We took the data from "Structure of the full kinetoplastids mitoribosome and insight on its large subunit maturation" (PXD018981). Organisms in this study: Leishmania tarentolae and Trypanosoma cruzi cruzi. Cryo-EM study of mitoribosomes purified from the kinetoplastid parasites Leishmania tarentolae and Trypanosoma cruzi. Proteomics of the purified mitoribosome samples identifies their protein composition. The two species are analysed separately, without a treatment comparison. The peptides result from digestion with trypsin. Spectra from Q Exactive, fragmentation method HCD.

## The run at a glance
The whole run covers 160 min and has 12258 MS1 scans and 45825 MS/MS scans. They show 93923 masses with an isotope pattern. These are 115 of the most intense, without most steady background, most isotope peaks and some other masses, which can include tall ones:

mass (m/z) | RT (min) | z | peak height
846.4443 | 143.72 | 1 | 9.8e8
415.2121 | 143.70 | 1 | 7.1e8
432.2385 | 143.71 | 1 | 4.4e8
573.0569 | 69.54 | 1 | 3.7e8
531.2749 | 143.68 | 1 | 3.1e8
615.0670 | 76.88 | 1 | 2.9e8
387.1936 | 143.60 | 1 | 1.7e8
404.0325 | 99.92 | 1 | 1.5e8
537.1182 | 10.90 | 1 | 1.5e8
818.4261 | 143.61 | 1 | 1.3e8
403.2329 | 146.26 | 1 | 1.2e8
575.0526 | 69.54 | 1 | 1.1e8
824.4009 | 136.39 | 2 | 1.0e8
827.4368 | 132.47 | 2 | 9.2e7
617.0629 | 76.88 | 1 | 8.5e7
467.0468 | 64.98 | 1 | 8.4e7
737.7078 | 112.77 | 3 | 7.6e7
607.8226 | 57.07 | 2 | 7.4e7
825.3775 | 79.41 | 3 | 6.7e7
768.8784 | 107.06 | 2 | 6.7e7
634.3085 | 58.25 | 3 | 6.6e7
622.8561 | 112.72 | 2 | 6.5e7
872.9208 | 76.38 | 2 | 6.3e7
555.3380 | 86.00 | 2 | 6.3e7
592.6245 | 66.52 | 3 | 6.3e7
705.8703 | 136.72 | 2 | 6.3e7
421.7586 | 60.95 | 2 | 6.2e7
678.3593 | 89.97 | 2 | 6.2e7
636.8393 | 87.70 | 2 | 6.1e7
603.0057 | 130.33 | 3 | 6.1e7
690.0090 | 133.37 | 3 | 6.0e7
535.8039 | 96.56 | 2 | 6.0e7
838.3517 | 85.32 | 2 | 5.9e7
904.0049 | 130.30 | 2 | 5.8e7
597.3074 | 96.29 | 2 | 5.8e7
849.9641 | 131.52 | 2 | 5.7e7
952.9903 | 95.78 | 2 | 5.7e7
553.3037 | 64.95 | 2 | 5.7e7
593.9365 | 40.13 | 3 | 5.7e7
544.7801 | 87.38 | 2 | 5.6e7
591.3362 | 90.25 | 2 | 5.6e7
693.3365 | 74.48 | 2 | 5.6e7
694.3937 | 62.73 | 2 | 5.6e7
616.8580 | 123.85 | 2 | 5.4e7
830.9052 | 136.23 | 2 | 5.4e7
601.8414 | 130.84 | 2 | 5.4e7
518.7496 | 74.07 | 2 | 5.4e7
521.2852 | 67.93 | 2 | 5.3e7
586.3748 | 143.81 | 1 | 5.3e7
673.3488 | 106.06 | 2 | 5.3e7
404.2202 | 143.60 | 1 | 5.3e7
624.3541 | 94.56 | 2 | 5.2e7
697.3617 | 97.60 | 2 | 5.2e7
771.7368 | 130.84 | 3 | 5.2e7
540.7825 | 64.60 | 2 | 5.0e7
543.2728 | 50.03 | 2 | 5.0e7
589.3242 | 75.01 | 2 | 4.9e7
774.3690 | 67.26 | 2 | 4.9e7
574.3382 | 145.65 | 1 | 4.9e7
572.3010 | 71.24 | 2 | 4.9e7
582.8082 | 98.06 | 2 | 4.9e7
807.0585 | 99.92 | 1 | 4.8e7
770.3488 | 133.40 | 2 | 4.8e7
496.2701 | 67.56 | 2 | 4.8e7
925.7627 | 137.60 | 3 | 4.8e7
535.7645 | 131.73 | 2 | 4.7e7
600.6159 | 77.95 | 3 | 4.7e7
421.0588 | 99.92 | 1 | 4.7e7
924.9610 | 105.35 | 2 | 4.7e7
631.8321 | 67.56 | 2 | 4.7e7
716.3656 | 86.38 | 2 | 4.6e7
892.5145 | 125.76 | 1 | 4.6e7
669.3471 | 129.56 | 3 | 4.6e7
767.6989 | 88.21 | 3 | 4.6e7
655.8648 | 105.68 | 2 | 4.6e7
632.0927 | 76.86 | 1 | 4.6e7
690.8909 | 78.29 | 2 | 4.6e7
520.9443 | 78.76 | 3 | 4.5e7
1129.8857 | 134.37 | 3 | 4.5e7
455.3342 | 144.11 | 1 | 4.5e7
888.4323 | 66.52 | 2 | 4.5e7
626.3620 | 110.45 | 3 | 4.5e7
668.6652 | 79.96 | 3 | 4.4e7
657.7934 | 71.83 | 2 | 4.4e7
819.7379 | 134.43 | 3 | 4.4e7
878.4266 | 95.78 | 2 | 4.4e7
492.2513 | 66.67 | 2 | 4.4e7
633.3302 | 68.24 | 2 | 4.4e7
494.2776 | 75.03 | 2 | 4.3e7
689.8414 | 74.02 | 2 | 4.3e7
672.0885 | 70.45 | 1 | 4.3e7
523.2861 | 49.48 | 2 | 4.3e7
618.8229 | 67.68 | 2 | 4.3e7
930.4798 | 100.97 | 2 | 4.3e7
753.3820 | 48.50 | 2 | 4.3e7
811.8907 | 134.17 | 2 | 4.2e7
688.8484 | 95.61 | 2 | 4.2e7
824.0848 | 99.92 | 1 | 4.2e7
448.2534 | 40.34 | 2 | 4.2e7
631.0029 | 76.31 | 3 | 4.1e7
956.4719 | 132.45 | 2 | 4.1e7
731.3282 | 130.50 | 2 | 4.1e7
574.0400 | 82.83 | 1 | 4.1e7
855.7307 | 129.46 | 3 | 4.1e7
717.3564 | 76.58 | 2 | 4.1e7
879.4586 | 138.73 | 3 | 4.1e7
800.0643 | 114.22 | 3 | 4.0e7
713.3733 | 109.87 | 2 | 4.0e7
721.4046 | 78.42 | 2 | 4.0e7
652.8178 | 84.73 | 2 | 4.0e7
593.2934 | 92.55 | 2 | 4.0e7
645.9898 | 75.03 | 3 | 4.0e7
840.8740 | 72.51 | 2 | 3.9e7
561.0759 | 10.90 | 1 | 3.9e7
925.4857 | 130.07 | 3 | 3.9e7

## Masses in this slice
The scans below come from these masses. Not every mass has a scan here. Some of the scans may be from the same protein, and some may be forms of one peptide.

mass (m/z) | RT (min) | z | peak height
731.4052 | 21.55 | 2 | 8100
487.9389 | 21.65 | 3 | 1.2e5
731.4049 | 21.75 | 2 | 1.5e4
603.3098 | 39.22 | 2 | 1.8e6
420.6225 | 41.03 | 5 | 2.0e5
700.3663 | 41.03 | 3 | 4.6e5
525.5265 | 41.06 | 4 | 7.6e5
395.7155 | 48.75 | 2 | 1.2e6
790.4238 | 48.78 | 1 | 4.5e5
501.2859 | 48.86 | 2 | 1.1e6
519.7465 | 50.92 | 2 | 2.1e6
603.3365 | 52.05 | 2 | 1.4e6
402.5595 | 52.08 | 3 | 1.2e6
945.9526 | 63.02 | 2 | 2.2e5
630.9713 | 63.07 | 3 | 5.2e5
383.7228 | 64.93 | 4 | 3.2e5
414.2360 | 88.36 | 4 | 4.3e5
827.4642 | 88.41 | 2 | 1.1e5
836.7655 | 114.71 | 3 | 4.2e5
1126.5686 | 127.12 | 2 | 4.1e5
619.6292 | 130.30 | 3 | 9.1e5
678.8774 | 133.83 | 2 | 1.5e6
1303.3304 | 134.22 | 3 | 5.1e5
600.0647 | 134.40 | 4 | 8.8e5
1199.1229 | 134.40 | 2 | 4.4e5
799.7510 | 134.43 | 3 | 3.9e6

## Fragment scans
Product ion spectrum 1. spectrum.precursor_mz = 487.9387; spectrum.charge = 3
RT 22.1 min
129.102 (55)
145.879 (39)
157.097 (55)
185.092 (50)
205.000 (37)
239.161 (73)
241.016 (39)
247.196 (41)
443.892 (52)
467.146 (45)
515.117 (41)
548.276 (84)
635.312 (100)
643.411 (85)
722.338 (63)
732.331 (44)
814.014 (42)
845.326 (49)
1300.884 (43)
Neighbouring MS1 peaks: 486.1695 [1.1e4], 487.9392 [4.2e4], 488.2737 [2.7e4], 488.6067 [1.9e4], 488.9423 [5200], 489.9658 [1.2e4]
Peak labels: 548.276 [y6], 635.312 [y7 +S], 722.338 [y8 +S], 129.102 [b2^2 +KK], 643.411 [b6]
Leading candidate: KKTTALPSSGSAASR (probable)
From: Uncharacterized protein (LtaPh_0303100, A0A640K7A1)

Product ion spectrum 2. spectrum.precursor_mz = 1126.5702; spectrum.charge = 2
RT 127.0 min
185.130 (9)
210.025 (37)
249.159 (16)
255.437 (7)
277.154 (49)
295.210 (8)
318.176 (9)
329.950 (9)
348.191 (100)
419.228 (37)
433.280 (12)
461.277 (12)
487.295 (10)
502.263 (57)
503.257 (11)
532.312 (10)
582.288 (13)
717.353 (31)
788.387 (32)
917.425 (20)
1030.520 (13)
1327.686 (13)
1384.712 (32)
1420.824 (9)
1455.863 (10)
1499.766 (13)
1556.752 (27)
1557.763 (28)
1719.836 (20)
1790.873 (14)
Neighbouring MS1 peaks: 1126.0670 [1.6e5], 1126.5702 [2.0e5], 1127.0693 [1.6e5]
Peak labels: 318.176 [y3 +GNK], 502.263 [y5 +PS], 717.353 [y8 +GGT], 788.387 [y9 +A], 917.425 [y10 +E], 1030.520 [y11 +L], 1327.686 [y14 +PSL], 1384.712 [y15 +G], 1556.752 [y17 +GD], 1719.836 [y18 +Y], 1790.873 [y19 +A], 277.154 [b2 +LY], 348.191 [b3 +A], 461.277 [b4 +I], 532.312 [b5 +A], 249.159 [a2], 433.280 [a4], 185.130 [internal-AI], 419.228 [internal-YAIA], 1557.763 [y17 13C]
Leading candidate: LYAIAYGDGPSLLEAGGTPSGNK with an M+1 precursor (secure)
From: Uncharacterized protein (LtaPh_0303100, A0A640K7A1)

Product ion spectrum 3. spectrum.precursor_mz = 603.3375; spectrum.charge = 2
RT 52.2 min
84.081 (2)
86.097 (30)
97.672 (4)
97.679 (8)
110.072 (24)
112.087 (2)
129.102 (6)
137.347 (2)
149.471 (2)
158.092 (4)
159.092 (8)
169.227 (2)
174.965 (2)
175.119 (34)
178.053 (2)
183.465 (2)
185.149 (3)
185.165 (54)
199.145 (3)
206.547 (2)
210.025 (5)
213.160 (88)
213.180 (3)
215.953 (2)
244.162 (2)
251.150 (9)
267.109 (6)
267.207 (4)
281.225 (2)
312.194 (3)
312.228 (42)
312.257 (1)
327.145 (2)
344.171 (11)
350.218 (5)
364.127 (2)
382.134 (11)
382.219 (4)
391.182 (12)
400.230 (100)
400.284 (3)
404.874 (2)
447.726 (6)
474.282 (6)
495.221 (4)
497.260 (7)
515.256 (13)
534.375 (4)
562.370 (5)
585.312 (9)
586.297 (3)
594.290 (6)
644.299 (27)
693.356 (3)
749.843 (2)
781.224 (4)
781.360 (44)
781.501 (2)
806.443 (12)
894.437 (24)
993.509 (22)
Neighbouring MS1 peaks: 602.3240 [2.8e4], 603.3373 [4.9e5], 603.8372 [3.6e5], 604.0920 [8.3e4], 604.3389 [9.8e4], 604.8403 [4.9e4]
Peak labels: 175.119 [y1 +R], 400.230 [y3 +PQ], 515.256 [y4 +D], 644.299 [y5 +E], 781.360 [y6 +H], 391.182 [y6^2], 894.437 [y7 +L], 447.726 [y7^2], 993.509 [y8 +V], 497.260 [y8^2], 213.160 [b2 +LV], 312.228 [b3 +V], 562.370 [b5 +LH], 806.443 [b7 +ED], 158.092 [y1-NH3], 382.219 [y3-H2O], 185.165 [a2], 534.375 [a5], 199.145 [internal-VV], 251.150 [internal-LH], 267.109 [internal-HE], 350.218 [internal-VLH], 364.127 [internal-HED-H2O], 382.134 [internal-HED], 495.221 [internal-LHED], 86.097 [imm(L/I)], 110.072 [imm(H)], 112.087 [imm(R-NH3)]
Leading candidate: LVVLHEDPQR (secure)
From: Uncharacterized protein (LtaPh_0303100, A0A640K7A1)

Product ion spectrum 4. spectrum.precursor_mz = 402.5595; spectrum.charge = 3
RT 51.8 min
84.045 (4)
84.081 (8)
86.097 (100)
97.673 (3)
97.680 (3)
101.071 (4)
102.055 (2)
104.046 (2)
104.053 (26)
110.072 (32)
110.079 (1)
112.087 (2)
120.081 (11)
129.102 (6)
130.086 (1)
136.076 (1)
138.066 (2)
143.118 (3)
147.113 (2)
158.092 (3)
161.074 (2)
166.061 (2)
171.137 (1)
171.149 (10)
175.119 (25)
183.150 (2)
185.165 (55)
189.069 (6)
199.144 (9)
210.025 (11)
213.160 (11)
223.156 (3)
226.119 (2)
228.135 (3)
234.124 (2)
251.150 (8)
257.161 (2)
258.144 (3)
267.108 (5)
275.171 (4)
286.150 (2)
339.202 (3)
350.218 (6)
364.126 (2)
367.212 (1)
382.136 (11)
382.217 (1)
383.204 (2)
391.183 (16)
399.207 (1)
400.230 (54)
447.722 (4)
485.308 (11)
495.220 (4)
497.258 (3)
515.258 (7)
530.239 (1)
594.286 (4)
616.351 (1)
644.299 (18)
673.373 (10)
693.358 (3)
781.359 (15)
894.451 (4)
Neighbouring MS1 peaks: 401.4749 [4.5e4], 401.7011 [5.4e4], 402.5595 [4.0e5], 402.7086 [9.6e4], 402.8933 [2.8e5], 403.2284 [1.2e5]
The same neutral mass as scan 3, at another charge and at about the same time. Recurring here: scan 3's y3, y4, y5, y6, y6^2, y7, y7^2 and y8^2.
Peak labels: 175.119 [y1 +R], 400.230 [y3 +PQ], 515.258 [y4 +D], 644.299 [y5 +E], 781.359 [y6 +H], 391.183 [y6^2], 894.451 [y7 +L], 447.722 [y7^2], 497.258 [y8^2 +V], 213.160 [b2 +LV], 158.092 [y1-NH3], 286.150 [y2-NH3], 382.217 [y3-H2O], 383.204 [y3-NH3], 185.165 [a2], 171.149 [internal-VV-CO], 199.144 [internal-VV], 223.156 [internal-LH-CO], 226.119 [internal-PQ], 251.150 [internal-LH], 267.108 [internal-HE], 350.218 [internal-VLH], 364.126 [internal-HED-H2O], 382.136 [internal-HED], 495.220 [internal-LHED], 84.045 [imm(E-H2O)], 86.097 [imm(L/I)], 101.071 [imm(Q)], 102.055 [imm(E)], 110.072 [imm(H)], 112.087 [imm(R-NH3)]
Leading candidate: LVVLHEDPQR (secure)
From: Uncharacterized protein (LtaPh_0303100, A0A640K7A1)

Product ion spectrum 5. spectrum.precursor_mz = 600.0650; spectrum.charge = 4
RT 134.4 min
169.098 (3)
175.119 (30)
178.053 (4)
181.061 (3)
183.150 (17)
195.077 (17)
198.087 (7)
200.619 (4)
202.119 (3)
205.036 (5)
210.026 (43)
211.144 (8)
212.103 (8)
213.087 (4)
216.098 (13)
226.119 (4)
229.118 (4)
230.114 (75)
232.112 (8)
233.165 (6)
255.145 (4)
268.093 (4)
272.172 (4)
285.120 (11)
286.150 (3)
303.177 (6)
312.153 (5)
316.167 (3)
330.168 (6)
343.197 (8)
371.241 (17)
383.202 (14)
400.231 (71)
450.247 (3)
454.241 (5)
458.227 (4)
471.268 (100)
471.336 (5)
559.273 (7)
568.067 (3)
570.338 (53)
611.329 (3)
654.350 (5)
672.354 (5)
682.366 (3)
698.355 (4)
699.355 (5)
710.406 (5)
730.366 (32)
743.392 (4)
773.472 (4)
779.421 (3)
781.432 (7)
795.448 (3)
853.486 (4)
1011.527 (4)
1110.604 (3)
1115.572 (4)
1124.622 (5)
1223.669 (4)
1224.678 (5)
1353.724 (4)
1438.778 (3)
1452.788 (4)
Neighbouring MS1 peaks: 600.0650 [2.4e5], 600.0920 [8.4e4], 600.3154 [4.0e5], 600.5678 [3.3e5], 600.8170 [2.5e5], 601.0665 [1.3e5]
Peak labels: 175.119 [y1 +R], 303.177 [y2 +Q], 400.231 [y3 +P], 200.619 [y3^2], 471.268 [y4 +A], 570.338 [y5 +V], 730.366 [y6 +C[Carbamidomethyl]], 1115.572 [y10], 230.114 [b2 +TQ], 343.197 [b3 +L], 458.227 [b4 +D], 559.273 [b5 +T], 672.354 [b6 +L], 743.392 [b7 +A], 1353.724 [b13], 1452.788 [b14 +V], 286.150 [y2-NH3], 383.202 [y3-NH3], 454.241 [y4-NH3], 212.103 [b2-H2O], 213.087 [b2-NH3], 654.350 [b6-H2O], 202.119 [a2], 169.098 [internal-AP], 198.087 [internal-SQ-H2O], 216.098 [internal-SQ], 226.119 [internal-PQ], 229.118 [internal-LD], 330.168 [internal-LDT]
Leading candidate: TQLDTLAFLAHAAVSQC[Carbamidomethyl]VAPQR (secure)
From: Uncharacterized protein (LtaPh_0303100, A0A640K7A1)

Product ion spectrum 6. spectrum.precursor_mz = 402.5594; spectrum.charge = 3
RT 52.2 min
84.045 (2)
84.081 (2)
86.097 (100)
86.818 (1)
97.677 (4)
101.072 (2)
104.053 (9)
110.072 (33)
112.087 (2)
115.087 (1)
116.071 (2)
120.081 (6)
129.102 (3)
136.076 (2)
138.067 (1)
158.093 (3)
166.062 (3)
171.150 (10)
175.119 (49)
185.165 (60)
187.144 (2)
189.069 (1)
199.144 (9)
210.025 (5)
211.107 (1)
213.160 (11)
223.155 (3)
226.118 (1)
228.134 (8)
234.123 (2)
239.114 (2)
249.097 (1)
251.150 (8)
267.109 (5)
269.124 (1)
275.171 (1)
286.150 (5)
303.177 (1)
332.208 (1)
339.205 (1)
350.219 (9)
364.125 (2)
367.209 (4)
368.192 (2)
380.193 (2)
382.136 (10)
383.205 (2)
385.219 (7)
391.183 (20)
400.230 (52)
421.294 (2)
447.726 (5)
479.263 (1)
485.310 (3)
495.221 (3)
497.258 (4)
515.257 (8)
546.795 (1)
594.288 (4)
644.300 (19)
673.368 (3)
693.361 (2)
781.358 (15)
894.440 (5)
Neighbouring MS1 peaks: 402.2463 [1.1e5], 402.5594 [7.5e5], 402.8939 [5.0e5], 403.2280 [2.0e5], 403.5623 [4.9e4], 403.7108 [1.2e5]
Same precursor as scan 4 and at about the same time. Recurring here: that scan's y3, y4, y5, y6, y6^2, y7, y7^2 and y8^2.
Peak labels: 175.119 [y1 +R], 303.177 [y2 +Q], 400.230 [y3 +P], 515.257 [y4 +D], 644.300 [y5 +E], 781.358 [y6 +H], 391.183 [y6^2], 894.440 [y7 +L], 447.726 [y7^2], 497.258 [y8^2 +V], 546.795 [y9^2 +V], 213.160 [b2 +LV], 158.093 [y1-NH3], 286.150 [y2-NH3], 383.205 [y3-NH3], 185.165 [a2], 171.150 [internal-VV-CO], 199.144 [internal-VV], 223.155 [internal-LH-CO], 226.118 [internal-PQ], 239.114 [internal-HE-CO], 249.097 [internal-HE-H2O], 251.150 [internal-LH], 267.109 [internal-HE], 350.219 [internal-VLH], 364.125 [internal-HED-H2O], 380.193 [internal-LHE], 382.136 [internal-HED], 479.263 [internal-VLHE], 495.221 [internal-LHED], 84.045 [imm(E-H2O)], 86.097 [imm(L/I)], 101.072 [imm(Q)], 110.072 [imm(H)], 112.087 [imm(R-NH3)]
Leading candidate: LVVLHEDPQR (secure)
From: Uncharacterized protein (LtaPh_0303100, A0A640K7A1)

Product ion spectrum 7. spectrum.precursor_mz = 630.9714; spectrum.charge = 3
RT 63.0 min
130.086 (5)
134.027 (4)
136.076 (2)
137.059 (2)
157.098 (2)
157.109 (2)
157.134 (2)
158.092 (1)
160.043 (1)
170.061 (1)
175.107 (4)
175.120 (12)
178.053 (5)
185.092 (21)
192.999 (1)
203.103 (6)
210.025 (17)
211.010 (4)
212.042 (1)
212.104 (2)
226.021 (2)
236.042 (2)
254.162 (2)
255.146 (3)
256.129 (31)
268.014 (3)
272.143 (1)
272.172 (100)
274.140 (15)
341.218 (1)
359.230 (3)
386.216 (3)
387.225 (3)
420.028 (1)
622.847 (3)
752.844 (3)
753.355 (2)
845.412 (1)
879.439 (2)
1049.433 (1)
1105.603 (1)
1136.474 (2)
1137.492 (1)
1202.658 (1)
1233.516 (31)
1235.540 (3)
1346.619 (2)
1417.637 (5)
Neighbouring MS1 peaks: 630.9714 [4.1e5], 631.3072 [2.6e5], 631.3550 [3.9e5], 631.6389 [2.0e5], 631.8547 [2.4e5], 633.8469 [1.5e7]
Peak labels: 175.120 [y1 +R], 272.172 [y2 +P], 203.103 [b2 +TT], 274.140 [b3 +A], 387.225 [b4 +L], 157.109 [y1-H2O], 158.092 [y1-NH3], 254.162 [y2-H2O], 255.146 [y2-NH3], 185.092 [b2-H2O], 256.129 [b3-H2O], 175.107 [a2], 359.230 [a4], 386.216 [internal-AASR]
Leading candidate: TTALPSSGSAASRDAMDPR (probable)
From: Uncharacterized protein (LtaPh_0303100, A0A640K7A1)

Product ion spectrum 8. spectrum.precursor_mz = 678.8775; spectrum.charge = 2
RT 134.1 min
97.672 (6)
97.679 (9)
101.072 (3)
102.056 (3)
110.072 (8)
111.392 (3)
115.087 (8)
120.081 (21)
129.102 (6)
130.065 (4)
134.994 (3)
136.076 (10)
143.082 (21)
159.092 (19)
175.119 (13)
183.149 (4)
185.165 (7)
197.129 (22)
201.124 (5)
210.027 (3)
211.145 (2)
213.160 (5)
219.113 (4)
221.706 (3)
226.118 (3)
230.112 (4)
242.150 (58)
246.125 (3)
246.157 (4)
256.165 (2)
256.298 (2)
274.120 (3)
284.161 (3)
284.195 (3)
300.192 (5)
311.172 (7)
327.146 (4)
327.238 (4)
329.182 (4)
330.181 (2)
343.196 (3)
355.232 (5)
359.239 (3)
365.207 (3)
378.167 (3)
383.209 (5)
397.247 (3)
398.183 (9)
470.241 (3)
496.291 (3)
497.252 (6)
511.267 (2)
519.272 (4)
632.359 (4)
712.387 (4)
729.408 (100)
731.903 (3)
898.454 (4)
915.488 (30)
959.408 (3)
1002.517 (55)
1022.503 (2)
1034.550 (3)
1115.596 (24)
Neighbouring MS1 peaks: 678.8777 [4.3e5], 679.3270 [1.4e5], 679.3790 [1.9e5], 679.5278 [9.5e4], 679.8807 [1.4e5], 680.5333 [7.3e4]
Peak labels: 175.119 [y1 +R], 246.157 [y2 +A], 359.239 [y3 +L], 519.272 [y4 +C[Carbamidomethyl]], 632.359 [y5 +L], 729.408 [y6 +P], 365.207 [y6^2], 915.488 [y7 +W], 1002.517 [y8 +S], 1115.596 [y9 +L], 143.082 [b2 +AA], 242.150 [b3 +V], 355.232 [b4 +L], 712.387 [y6-NH3], 898.454 [y7-NH3], 115.087 [a2], 327.238 [a4], 183.149 [internal-PL-CO], 185.165 [internal-VL-CO], 201.124 [internal-LS], 211.145 [internal-PL], 213.160 [internal-VL], 246.125 [internal-SW-CO], 274.120 [internal-SW], 284.195 [internal-AVL], 300.192 [internal-VLS], 159.092 [imm(W)]
Leading candidate: AAVLSWPLC[Carbamidomethyl]LAR (secure)
From: Uncharacterized protein (LtaPh_0303100, A0A640K7A1)

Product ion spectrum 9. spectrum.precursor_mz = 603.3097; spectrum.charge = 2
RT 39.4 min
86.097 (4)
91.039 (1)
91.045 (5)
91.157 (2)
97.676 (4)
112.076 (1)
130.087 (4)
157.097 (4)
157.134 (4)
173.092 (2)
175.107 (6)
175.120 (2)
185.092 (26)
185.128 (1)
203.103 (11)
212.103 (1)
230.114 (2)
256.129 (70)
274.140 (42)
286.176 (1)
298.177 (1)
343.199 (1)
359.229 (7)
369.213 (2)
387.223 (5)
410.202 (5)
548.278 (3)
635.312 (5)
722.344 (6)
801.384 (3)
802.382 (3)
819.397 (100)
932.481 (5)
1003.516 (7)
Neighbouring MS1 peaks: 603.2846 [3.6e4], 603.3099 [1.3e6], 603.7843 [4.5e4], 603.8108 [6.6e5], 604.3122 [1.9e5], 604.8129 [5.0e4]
Relative to scan 1, this peptide measures about 256.19 Da lighter. The peaks in common include that scan's y6, y7 and y8. Shifted by that mass: scan 1's b6 to 387.223 (b4 here).
Peak labels: 175.120 [y1 +R], 548.278 [y6], 635.312 [y7 +S], 722.344 [y8 +S], 819.397 [y9 +P], 410.202 [y9^2], 932.481 [y10 +L], 1003.516 [y11 +A], 203.103 [b2 +TT], 274.140 [b3 +A], 387.223 [b4 +L], 801.384 [y9-H2O], 185.092 [b2-H2O], 256.129 [b3-H2O], 369.213 [b4-H2O], 175.107 [a2], 359.229 [a4], 157.134 [internal-AL-CO], 173.092 [internal-TA], 185.128 [internal-AL], 212.103 [internal-SAA-H2O], 230.114 [internal-SAA], 286.176 [internal-TAL], 298.177 [internal-LPS], 86.097 [imm(L/I)]
Leading candidate: TTALPSSGSAASR (secure)
From: Uncharacterized protein (LtaPh_0303100, A0A640K7A1)

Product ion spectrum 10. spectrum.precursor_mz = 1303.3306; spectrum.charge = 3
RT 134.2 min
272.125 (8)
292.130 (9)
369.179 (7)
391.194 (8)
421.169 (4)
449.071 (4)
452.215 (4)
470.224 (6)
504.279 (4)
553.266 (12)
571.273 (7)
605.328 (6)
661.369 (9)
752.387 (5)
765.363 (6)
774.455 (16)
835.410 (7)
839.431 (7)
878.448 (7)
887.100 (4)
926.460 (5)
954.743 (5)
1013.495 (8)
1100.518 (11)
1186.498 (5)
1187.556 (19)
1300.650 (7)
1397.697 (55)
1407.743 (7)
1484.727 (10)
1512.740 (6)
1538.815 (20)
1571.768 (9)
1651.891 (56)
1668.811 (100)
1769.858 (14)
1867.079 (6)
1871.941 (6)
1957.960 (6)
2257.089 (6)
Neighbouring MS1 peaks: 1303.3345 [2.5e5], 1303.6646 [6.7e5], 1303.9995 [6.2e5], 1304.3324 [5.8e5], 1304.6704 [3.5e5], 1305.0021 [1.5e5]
Peak labels: 391.194 [y3 +SER], 504.279 [y4 +L], 605.328 [y5 +T], 839.431 [y7 +SF], 926.460 [y8 +S], 1013.495 [y9 +S], 1100.518 [y10 +S], 1187.556 [y11 +S], 1300.650 [y12 +L], 1397.697 [y13 +P], 1484.727 [y14 +S], 1571.768 [y15 +S], 1668.811 [y16 +P], 1769.858 [y17 +T], 2257.089 [y22], 765.363 [b6], 878.448 [b7 +L], 1538.815 [b13], 1651.891 [b14 +L], 272.125 [internal-PSS], 292.130 [internal-YQ], 369.179 [internal-PSSP], 661.369 [internal-PLHLEA]
Leading candidate: LMYQTQLPLHLEALPTSTTTPSSPLSSSSSFTLSER (secure)
From: Uncharacterized protein (LtaPh_0303100, A0A640K7A1)

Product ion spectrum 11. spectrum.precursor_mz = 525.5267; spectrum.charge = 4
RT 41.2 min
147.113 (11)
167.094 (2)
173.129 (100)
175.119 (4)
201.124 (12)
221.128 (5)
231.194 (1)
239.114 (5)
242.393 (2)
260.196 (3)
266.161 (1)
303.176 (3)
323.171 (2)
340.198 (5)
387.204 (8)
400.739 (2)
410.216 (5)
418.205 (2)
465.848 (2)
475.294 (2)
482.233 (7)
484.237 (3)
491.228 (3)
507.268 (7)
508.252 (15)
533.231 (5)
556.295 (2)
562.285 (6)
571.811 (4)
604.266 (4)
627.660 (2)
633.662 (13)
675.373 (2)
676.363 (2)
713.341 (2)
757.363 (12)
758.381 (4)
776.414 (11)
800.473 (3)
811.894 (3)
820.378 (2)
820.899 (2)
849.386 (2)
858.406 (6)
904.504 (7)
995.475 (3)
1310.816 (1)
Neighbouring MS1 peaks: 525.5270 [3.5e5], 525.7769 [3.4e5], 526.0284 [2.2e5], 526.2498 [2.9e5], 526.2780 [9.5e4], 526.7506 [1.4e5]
Peak labels: 147.113 [y1 +K], 260.196 [y2 +L], 475.294 [y4 +NT], 675.373 [y6 +AE], 776.414 [y7 +T], 904.504 [y8 +K], 571.811 [y10^2 +TH], 633.662 [y18^3], 201.124 [b2 +SL], 173.129 [a2], 239.114 [internal-TH], 266.161 [internal-HK], 482.233 [internal-DTHK]
Leading candidate: SLGTGVRGNDTHKTAENTLK (probable)
From: Uncharacterized protein (LtaPh_0303100, A0A640K7A1)

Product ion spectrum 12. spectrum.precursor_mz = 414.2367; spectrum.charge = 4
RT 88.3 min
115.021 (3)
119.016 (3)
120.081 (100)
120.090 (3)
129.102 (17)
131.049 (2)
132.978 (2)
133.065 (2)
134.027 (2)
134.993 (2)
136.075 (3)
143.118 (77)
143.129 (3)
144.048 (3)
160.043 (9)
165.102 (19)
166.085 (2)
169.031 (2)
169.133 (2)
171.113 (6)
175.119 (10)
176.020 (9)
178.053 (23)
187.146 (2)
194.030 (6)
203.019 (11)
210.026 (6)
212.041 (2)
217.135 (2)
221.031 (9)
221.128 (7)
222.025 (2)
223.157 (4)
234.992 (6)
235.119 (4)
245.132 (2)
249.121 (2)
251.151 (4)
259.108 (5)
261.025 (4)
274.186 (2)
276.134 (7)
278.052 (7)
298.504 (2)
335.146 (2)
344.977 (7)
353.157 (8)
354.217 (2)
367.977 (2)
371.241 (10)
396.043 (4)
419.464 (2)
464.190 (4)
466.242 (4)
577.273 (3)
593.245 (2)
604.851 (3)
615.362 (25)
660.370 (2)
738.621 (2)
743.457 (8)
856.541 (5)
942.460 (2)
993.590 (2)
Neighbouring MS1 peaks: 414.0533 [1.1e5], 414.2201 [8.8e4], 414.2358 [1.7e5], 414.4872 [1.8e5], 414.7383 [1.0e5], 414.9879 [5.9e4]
Peak labels: 175.119 [y1 +R], 274.186 [y2 +V], 371.241 [y3 +P], 615.362 [y5 +PF], 743.457 [y6 +K], 856.541 [y7 +I], 604.851 [y10^2 +SQH], 171.113 [b2 +GI], 354.217 [y3-NH3], 660.370 [y11-NH3^2], 143.118 [a2], 223.157 [internal-HI-CO], 251.151 [internal-HI], 276.134 [internal-FQ], 335.146 [internal-SQH-H2O], 353.157 [internal-SQH], 466.242 [internal-SQHI], 120.081 [imm(F)]
Leading candidate: GIFQSQHIKPFPVR (secure)
From: Uncharacterized protein (LtaPh_0303100, A0A640K7A1)

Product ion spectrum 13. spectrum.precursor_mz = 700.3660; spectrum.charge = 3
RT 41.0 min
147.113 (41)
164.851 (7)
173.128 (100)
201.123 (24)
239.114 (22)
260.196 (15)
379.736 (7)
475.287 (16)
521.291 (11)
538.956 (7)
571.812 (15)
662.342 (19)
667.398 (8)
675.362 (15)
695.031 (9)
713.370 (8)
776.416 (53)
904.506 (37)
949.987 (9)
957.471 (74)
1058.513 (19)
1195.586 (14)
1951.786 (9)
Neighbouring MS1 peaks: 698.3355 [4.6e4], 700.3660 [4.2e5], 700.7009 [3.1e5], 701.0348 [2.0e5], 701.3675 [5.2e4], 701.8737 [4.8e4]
The same neutral mass as scan 11, in a different charge state and at about the same time. Recurring here: scan 11's b2, y1, y2, y4, y6, y7, y8 and y10^2.
Peak labels: 147.113 [y1 +K], 260.196 [y2 +L], 475.287 [y4 +NT], 675.362 [y6 +AE], 776.416 [y7 +T], 904.506 [y8 +K], 521.291 [y9^2 +H], 571.812 [y10^2 +T], 949.987 [y18^2], 201.123 [b2 +SL], 957.471 [b10], 1058.513 [b11 +T], 1195.586 [b12 +H], 662.342 [b13^2 +K], 173.128 [a2], 239.114 [internal-TH]
Leading candidate: SLGTGVRGNDTHKTAENTLK (probable)
From: Uncharacterized protein (LtaPh_0303100, A0A640K7A1)

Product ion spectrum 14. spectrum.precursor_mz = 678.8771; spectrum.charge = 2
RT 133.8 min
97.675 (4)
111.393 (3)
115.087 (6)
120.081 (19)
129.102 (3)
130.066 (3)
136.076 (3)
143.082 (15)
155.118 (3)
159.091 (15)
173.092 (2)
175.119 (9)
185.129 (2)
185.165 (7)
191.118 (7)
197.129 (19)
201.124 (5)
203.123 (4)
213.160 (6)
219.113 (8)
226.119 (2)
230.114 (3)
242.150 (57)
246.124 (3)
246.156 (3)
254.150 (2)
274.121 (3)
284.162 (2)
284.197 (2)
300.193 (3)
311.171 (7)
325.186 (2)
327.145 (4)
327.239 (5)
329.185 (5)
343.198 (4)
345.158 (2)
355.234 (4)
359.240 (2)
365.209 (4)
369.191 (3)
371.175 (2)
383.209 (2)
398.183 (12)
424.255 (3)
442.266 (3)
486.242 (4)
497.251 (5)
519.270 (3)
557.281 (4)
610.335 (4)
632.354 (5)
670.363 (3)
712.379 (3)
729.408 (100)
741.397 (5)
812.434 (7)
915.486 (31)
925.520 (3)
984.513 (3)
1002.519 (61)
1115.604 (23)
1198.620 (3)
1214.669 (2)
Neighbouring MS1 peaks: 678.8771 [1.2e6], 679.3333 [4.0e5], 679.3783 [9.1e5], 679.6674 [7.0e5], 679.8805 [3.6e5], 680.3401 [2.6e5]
The same precursor as scan 8 and at about the same time. Shared peaks include that scan's y3, y4, y5, y6, y6^2, y7, y8 and y9.
Peak labels: 175.119 [y1 +R], 246.156 [y2 +A], 359.240 [y3 +L], 519.270 [y4 +C[Carbamidomethyl]], 632.354 [y5 +L], 729.408 [y6 +P], 365.209 [y6^2], 915.486 [y7 +W], 1002.519 [y8 +S], 1115.604 [y9 +L], 1214.669 [y10 +V], 143.082 [b2 +AA], 242.150 [b3 +V], 355.234 [b4 +L], 442.266 [b5 +S], 712.379 [y6-NH3], 984.513 [y8-H2O], 424.255 [b5-H2O], 610.335 [b6-H2O], 115.087 [a2], 327.239 [a4], 670.363 [prec-NH3^2], 185.129 [internal-LA], 185.165 [internal-VL-CO], 201.124 [internal-LS], 213.160 [internal-VL], 246.124 [internal-SW-CO], 274.121 [internal-SW], 284.197 [internal-AVL], 300.193 [internal-VLS], 345.158 [internal-C[Carbamidomethyl]LA], 371.175 [internal-PLC[Carbamidomethyl]], 159.091 [imm(W)]
Leading candidate: AAVLSWPLC[Carbamidomethyl]LAR (secure)
From: Uncharacterized protein (LtaPh_0303100, A0A640K7A1)
Another precursor seems to contribute: FAATANDFSDALAALAHSSR/3 at m/z 679.33, with 219.113 [b2], 486.242 [y4], 557.281 [y5], 741.397 [y7], 812.434 [y8], 925.520 [y9], 1198.620 [y12]

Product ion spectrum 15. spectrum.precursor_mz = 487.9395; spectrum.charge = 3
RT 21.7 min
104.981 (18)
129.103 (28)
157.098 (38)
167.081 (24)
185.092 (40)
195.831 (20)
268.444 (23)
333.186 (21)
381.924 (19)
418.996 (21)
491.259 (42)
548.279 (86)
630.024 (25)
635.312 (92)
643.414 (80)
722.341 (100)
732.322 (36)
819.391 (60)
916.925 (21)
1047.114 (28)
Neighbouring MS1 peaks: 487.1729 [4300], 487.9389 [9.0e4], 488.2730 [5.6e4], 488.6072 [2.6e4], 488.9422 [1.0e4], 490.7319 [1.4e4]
Same precursor as scan 1 and at about the same time. Shared peaks include scan 1's b2^2, b6, y6, y7 and y8.
Peak labels: 333.186 [y3 +ASR], 491.259 [y5 +SA], 548.279 [y6 +G], 635.312 [y7 +S], 722.341 [y8 +S], 819.391 [y9 +P], 129.103 [b2^2 +KK], 643.414 [b6], 157.098 [internal-PS-CO], 167.081 [internal-PS-H2O], 185.092 [internal-PS]
Leading candidate: KKTTALPSSGSAASR (secure)
From: Uncharacterized protein (LtaPh_0303100, A0A640K7A1)

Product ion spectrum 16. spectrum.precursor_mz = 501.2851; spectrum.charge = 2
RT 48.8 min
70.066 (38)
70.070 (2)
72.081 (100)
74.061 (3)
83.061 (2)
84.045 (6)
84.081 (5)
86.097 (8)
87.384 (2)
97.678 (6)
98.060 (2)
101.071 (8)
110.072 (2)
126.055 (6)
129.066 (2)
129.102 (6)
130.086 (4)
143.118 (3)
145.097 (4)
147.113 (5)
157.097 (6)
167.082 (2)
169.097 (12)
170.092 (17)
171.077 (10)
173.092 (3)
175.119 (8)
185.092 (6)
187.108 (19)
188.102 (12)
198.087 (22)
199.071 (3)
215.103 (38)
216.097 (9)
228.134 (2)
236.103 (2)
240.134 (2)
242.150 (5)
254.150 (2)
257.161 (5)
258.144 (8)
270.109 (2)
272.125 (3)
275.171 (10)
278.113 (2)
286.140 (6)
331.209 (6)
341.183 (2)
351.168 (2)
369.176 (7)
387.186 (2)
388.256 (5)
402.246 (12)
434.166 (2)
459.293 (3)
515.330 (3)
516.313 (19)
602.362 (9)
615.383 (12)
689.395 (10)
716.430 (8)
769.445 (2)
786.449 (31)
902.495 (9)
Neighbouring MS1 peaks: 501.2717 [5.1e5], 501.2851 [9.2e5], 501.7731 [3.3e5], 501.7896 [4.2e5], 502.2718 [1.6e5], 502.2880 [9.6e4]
Peak labels: 147.113 [y1 +K], 275.171 [y2 +Q], 388.256 [y3 +I], 459.293 [y4 +A], 516.313 [y5 +G], 615.383 [y6 +V], 716.430 [y7 +T], 902.495 [y9 +DA], 215.103 [b2 +VD], 286.140 [b3 +A], 387.186 [b4 +T], 129.102 [y1-H2O], 130.086 [y1-NH3], 257.161 [y2-H2O], 369.176 [b4-H2O], 187.108 [a2], 258.144 [a3], 129.066 [internal-GA], 145.097 [internal-AT-CO], 157.097 [internal-VG], 173.092 [internal-AT], 228.134 [internal-VGA], 242.150 [internal-IQ], 72.081 [imm(V)], 74.061 [imm(T)], 84.045 [imm(Q-NH3)], 84.081 [imm(K-NH3)], 86.097 [imm(L/I)], 101.071 [imm(Q)]
Leading candidate: VDATVGAIQK (secure)
From: Uncharacterized protein (LtaPh_0303100, A0A640K7A1)
Another precursor seems to contribute: QSPSSLAGVR/2 at m/z 501.27, with 175.119 [y1], 216.097 [b2], 331.209 [y3], 402.246 [y4], 515.330 [y5], 602.362 [y6], 689.395 [y7], 786.449 [y8]

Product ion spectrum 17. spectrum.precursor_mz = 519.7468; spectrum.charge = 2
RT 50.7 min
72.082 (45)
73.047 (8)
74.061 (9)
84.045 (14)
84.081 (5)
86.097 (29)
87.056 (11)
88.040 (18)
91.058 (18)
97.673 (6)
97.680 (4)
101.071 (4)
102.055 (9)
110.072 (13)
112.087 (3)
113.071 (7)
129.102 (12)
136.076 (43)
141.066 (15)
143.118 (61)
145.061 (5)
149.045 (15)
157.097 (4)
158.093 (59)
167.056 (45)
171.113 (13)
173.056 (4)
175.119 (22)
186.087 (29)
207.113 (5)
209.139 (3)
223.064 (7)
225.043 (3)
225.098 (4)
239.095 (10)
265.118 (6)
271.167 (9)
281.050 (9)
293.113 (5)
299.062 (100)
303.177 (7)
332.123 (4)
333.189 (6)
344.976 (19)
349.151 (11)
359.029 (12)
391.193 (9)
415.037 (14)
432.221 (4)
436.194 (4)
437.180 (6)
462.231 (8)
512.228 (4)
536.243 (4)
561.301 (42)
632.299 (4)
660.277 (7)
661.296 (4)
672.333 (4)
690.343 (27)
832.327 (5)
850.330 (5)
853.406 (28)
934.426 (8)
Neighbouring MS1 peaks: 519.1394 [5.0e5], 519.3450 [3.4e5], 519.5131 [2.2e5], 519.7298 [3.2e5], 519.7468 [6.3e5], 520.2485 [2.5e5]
Peak labels: 175.119 [y1 +R], 391.193 [y3 +SE], 561.301 [y5 +GL], 690.343 [y6 +E], 853.406 [y7 +Y], 186.087 [b2 +NA], 349.151 [b3 +Y], 672.333 [y6-H2O], 332.123 [b3-NH3], 87.056 [a1], 158.093 [a2], 84.045 [imm(E-H2O)], 86.097 [imm(L/I)], 102.055 [imm(E)], 112.087 [imm(R-NH3)], 136.076 [imm(Y)]
Leading candidate: NAYEGLSER (secure)
From: Uncharacterized protein (LtaPh_0303100, A0A640K7A1)

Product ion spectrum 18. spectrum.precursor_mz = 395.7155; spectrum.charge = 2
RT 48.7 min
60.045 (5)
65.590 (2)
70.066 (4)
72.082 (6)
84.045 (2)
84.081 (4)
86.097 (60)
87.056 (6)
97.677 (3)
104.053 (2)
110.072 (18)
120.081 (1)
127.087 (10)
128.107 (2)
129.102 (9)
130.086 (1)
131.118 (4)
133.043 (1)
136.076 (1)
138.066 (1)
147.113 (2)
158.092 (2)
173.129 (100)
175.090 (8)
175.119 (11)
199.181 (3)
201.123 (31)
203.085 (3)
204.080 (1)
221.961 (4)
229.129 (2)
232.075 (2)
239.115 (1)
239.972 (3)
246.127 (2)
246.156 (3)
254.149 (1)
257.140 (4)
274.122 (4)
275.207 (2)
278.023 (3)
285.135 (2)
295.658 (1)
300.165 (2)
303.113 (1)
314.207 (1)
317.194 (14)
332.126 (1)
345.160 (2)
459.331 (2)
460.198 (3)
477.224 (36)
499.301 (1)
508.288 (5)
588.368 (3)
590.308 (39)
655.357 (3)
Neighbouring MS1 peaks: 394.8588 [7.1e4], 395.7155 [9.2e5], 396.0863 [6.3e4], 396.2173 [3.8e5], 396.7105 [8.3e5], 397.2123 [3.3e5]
Peak labels: 175.119 [y1 +R], 246.156 [y2 +A], 317.194 [y3 +A], 477.224 [y4 +C[Carbamidomethyl]], 239.115 [y4^2], 590.308 [y5 +L], 295.658 [y5^2], 201.123 [b2 +SL], 314.207 [b3 +L], 158.092 [y1-NH3], 229.129 [y2-NH3], 300.165 [y3-NH3], 460.198 [y4-NH3], 60.045 [a1], 173.129 [a2], 204.080 [internal-C[Carbamidomethyl]A-CO], 232.075 [internal-C[Carbamidomethyl]A], 246.127 [internal-LC[Carbamidomethyl]-CO], 274.122 [internal-LC[Carbamidomethyl]], 303.113 [internal-C[Carbamidomethyl]AA], 345.160 [internal-LC[Carbamidomethyl]A], 86.097 [imm(L/I)], 133.043 [imm(C(cam))]
Leading candidate: SLLC[Carbamidomethyl]AAR (secure)
From: Uncharacterized protein (LtaPh_0303100, A0A640K7A1)

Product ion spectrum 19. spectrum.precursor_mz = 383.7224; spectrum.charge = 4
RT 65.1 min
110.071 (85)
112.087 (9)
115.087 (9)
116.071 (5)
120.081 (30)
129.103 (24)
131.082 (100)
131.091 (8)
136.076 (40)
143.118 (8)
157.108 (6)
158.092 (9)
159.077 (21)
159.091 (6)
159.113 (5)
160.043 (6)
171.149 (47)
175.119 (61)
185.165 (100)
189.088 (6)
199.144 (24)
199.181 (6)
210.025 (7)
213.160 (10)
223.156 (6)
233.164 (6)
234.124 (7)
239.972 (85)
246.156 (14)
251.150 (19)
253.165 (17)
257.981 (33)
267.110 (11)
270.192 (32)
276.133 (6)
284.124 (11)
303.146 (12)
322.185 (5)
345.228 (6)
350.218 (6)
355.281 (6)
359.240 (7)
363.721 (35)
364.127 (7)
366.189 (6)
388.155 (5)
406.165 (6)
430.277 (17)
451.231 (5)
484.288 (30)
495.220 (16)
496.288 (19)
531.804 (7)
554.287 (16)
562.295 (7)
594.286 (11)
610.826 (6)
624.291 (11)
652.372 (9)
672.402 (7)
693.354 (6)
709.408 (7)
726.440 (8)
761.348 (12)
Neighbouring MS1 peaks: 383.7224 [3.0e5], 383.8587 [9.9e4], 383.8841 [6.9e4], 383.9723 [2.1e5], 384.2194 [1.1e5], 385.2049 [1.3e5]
Relative to scan 3, this peptide measures about 326.20 Da heavier. The peaks in common include scan 3's b2 and y1. Moved by the same mass, divided by the ion's charge: scan 3's y3 to 726.440 (y6 here), y6^2 to 554.287 (y9^2 here), y7^2 to 610.826 (y10^2 here).
Peak labels: 175.119 [y1 +R], 345.228 [y3 +GL], 726.440 [y6 +PQR], 363.721 [y6^2], 554.287 [y9^2 +HED], 610.826 [y10^2 +L], 213.160 [b2 +LV], 157.108 [y1-H2O], 158.092 [y1-NH3], 270.192 [y2-H2O], 709.408 [y6-NH3], 185.165 [a2], 350.218 [internal-VLH], 495.220 [internal-LHED], 110.071 [imm(H)], 112.087 [imm(R-NH3)]
Leading candidate: LVVLHEDPQRGLR (secure)
From: Uncharacterized protein (LtaPh_0303100, A0A640K7A1)

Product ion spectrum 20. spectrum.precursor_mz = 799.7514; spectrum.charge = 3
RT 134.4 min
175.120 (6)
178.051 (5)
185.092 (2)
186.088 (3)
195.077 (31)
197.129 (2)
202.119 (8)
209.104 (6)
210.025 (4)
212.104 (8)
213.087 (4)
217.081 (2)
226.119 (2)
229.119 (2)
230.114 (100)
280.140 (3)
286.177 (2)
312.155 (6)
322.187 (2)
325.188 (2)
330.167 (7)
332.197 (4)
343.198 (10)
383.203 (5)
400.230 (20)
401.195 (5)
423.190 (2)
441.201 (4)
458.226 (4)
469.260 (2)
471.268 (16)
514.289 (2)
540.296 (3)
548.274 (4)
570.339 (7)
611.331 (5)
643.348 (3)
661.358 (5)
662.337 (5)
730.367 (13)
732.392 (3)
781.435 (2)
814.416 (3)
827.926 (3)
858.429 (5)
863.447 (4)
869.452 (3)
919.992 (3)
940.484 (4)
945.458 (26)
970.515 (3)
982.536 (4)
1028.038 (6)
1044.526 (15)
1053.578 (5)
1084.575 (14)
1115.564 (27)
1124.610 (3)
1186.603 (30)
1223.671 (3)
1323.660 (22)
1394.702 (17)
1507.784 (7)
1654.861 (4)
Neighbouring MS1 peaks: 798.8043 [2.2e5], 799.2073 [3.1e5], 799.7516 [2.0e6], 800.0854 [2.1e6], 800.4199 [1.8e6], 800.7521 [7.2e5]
Same neutral mass as scan 5, at another charge and at about the same time. Recurring here: that scan's b3, b4, y1, y3, y4, y5, y6 and y10.
Peak labels: 175.120 [y1 +R], 400.230 [y3 +PQ], 471.268 [y4 +A], 570.339 [y5 +V], 730.367 [y6 +C[Carbamidomethyl]], 858.429 [y7 +Q], 945.458 [y8 +S], 1044.526 [y9 +V], 1115.564 [y10 +A], 1186.603 [y11 +A], 1323.660 [y12 +H], 662.337 [y12^2], 1394.702 [y13 +A], 1507.784 [y14 +L], 1654.861 [y15 +F], 827.926 [y15^2], 863.447 [y16^2 +A], 919.992 [y17^2 +L], 970.515 [y18^2 +T], 1028.038 [y19^2 +D], 1084.575 [y20^2 +L], 230.114 [b2 +TQ], 343.198 [b3 +L], 458.226 [b4 +D], 383.203 [y3-NH3], 212.104 [b2-H2O], 213.087 [b2-NH3], 325.188 [b3-H2O], 441.201 [b4-NH3], 202.119 [a2], 209.104 [internal-AH], 217.081 [internal-DT], 226.119 [internal-PQ], 229.119 [internal-LD], 280.140 [internal-AHA], 286.177 [internal-TLA], 312.155 [internal-LDT-H2O], 322.187 [internal-LAH], 330.167 [internal-LDT], 332.197 [internal-LAF], 469.260 [internal-FLAH]
Leading candidate: TQLDTLAFLAHAAVSQC[Carbamidomethyl]VAPQR (secure)
From: Uncharacterized protein (LtaPh_0303100, A0A640K7A1)

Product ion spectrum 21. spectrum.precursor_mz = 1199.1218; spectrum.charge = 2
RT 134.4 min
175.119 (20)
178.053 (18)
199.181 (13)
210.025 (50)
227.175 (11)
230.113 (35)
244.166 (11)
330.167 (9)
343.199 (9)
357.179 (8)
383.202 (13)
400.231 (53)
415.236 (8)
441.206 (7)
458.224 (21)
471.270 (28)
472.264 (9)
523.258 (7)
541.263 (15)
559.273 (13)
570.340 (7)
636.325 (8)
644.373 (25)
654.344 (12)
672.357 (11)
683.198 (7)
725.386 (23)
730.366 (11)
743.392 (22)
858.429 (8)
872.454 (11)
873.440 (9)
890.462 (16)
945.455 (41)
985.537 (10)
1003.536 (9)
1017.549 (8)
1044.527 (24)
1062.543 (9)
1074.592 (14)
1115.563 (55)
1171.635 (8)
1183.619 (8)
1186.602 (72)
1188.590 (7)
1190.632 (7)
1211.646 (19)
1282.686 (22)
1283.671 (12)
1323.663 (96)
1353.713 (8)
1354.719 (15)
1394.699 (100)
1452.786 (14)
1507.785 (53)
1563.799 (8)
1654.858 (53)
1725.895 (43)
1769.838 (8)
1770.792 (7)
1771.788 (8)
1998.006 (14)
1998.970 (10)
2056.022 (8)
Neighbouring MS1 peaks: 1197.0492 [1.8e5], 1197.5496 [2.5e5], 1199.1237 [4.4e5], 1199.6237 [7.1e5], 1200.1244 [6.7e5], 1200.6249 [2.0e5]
The same neutral mass as scan 5, in a different charge state and at about the same time. Recurring here: that scan's b13, b14, y1, y3, y4, y5, y6 and y10.
Peak labels: 175.119 [y1 +R], 400.231 [y3 +PQ], 471.270 [y4 +A], 570.340 [y5 +V], 730.366 [y6 +C[Carbamidomethyl]], 858.429 [y7 +Q], 945.455 [y8 +S], 1044.527 [y9 +V], 1115.563 [y10 +A], 1186.602 [y11 +A], 1323.663 [y12 +H], 1394.699 [y13 +A], 1507.785 [y14 +L], 1654.858 [y15 +F], 1725.895 [y16 +A], 230.113 [b2 +TQ], 343.199 [b3 +L], 458.224 [b4 +D], 559.273 [b5 +T], 672.357 [b6 +L], 743.392 [b7 +A], 890.462 [b8 +F], 1003.536 [b9 +L], 1074.592 [b10 +A], 1211.646 [b11 +H], 1282.686 [b12 +A], 1353.713 [b13 +A], 1452.786 [b14 +V], 1998.006 [b19], 383.202 [y3-NH3], 441.206 [b4-NH3], 541.263 [b5-H2O], 654.344 [b6-H2O], 725.386 [b7-H2O], 872.454 [b8-H2O], 873.440 [b8-NH3], 985.537 [b9-H2O], 330.167 [internal-LDT], 357.179 [internal-QLD]
Leading candidate: TQLDTLAFLAHAAVSQC[Carbamidomethyl]VAPQR (secure)
From: Uncharacterized protein (LtaPh_0303100, A0A640K7A1)

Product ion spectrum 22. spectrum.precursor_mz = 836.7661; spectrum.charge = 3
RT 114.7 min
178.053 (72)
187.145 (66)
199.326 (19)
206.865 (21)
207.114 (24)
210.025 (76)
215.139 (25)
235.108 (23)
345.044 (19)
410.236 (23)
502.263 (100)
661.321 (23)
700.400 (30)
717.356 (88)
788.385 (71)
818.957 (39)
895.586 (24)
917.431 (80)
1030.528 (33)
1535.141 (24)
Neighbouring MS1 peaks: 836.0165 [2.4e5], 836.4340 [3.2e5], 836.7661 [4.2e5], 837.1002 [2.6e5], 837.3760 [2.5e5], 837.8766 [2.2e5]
Peak labels: 502.263 [y5], 717.356 [y8 +GGT], 788.385 [y9 +A], 917.431 [y10 +E], 1030.528 [y11 +L], 700.400 [b6-NH3], 207.114 [internal-YA-CO], 235.108 [internal-YA]
Leading candidate: QKLYAIAYGDGPSLLEAGGTPSGNK with an M+1 precursor (uncertain)
From: Uncharacterized protein (LtaPh_0303100, A0A640K7A1), if the peptide is right

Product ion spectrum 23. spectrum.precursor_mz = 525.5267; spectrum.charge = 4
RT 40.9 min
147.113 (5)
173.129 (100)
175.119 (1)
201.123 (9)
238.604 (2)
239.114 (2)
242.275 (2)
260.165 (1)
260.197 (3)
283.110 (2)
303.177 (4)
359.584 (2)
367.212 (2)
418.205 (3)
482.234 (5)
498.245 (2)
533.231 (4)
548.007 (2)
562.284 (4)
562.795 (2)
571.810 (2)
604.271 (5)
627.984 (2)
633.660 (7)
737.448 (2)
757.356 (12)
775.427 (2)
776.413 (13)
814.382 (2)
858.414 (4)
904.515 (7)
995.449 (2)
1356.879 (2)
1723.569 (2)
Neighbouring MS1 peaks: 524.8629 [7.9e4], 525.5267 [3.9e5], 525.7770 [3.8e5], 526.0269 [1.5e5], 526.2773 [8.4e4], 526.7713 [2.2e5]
The same precursor as scan 11 and at about the same time. The peaks in common include that scan's b2, y1, y2, y7, y8, y10^2 and y18^3.
Peak labels: 147.113 [y1 +K], 260.197 [y2 +L], 776.413 [y7], 904.515 [y8 +K], 571.810 [y10^2 +TH], 633.660 [y18^3], 201.123 [b2 +SL], 173.129 [a2], 239.114 [internal-TH], 482.234 [internal-DTHK]
Leading candidate: SLGTGVRGNDTHKTAENTLK (probable)
From: Uncharacterized protein (LtaPh_0303100, A0A640K7A1)

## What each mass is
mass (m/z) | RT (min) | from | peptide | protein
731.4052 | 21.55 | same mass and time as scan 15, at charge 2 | KKTTALPSSGSAASR | Uncharacterized protein (A0A640K7A1)
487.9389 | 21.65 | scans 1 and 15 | KKTTALPSSGSAASR | Uncharacterized protein (A0A640K7A1)
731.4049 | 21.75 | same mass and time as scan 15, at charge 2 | KKTTALPSSGSAASR | Uncharacterized protein (A0A640K7A1)
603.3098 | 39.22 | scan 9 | TTALPSSGSAASR | Uncharacterized protein (A0A640K7A1)
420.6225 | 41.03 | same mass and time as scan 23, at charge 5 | SLGTGVRGNDTHKTAENTLK | Uncharacterized protein (A0A640K7A1)
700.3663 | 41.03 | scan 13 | SLGTGVRGNDTHKTAENTLK | Uncharacterized protein (A0A640K7A1)
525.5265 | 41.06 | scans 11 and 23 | SLGTGVRGNDTHKTAENTLK | Uncharacterized protein (A0A640K7A1)
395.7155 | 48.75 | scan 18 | SLLC[Carbamidomethyl]AAR | Uncharacterized protein (A0A640K7A1)
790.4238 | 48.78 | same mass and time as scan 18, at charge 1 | SLLC[Carbamidomethyl]AAR | Uncharacterized protein (A0A640K7A1)
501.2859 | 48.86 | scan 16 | VDATVGAIQK | Uncharacterized protein (A0A640K7A1)
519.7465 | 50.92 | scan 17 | NAYEGLSER | Uncharacterized protein (A0A640K7A1)
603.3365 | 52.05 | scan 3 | LVVLHEDPQR | Uncharacterized protein (A0A640K7A1)
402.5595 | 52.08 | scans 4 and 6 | LVVLHEDPQR | Uncharacterized protein (A0A640K7A1)
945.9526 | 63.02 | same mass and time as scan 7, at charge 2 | TTALPSSGSAASRDAMDPR | Uncharacterized protein (A0A640K7A1)
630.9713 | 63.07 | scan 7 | TTALPSSGSAASRDAMDPR | Uncharacterized protein (A0A640K7A1)
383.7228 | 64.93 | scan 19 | LVVLHEDPQRGLR | Uncharacterized protein (A0A640K7A1)
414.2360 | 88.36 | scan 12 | GIFQSQHIKPFPVR | Uncharacterized protein (A0A640K7A1)
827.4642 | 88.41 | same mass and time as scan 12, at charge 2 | GIFQSQHIKPFPVR | Uncharacterized protein (A0A640K7A1)
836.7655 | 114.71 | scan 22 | QKLYAIAYGDGPSLLEAGGTPSGNK with an M+1 precursor (uncertain) | Uncharacterized protein (A0A640K7A1), if the peptide is right
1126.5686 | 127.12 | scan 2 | LYAIAYGDGPSLLEAGGTPSGNK with an M+1 precursor | Uncharacterized protein (A0A640K7A1)
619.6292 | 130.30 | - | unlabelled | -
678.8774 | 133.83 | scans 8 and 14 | AAVLSWPLC[Carbamidomethyl]LAR | Uncharacterized protein (A0A640K7A1)
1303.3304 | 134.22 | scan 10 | LMYQTQLPLHLEALPTSTTTPSSPLSSSSSFTLSER | Uncharacterized protein (A0A640K7A1)
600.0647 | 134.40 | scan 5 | TQLDTLAFLAHAAVSQC[Carbamidomethyl]VAPQR | Uncharacterized protein (A0A640K7A1)
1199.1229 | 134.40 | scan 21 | TQLDTLAFLAHAAVSQC[Carbamidomethyl]VAPQR | Uncharacterized protein (A0A640K7A1)
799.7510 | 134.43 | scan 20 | TQLDTLAFLAHAAVSQC[Carbamidomethyl]VAPQR | Uncharacterized protein (A0A640K7A1)

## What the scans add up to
- Scans 1, 2, 3, 4, 5, 6, 7, 8, 9, 10, 11, 12, 13, 14, 15, 16, 17, 18, 19, 20, 21 and 23: 14 peptides of Uncharacterized protein (LtaPh_0303100, A0A640K7A1). These scans cover residues 188-201, 219-264, 283-303, 356-382, 394-449 and 477-499 of its 774 residues. Scan 22 may belong here too.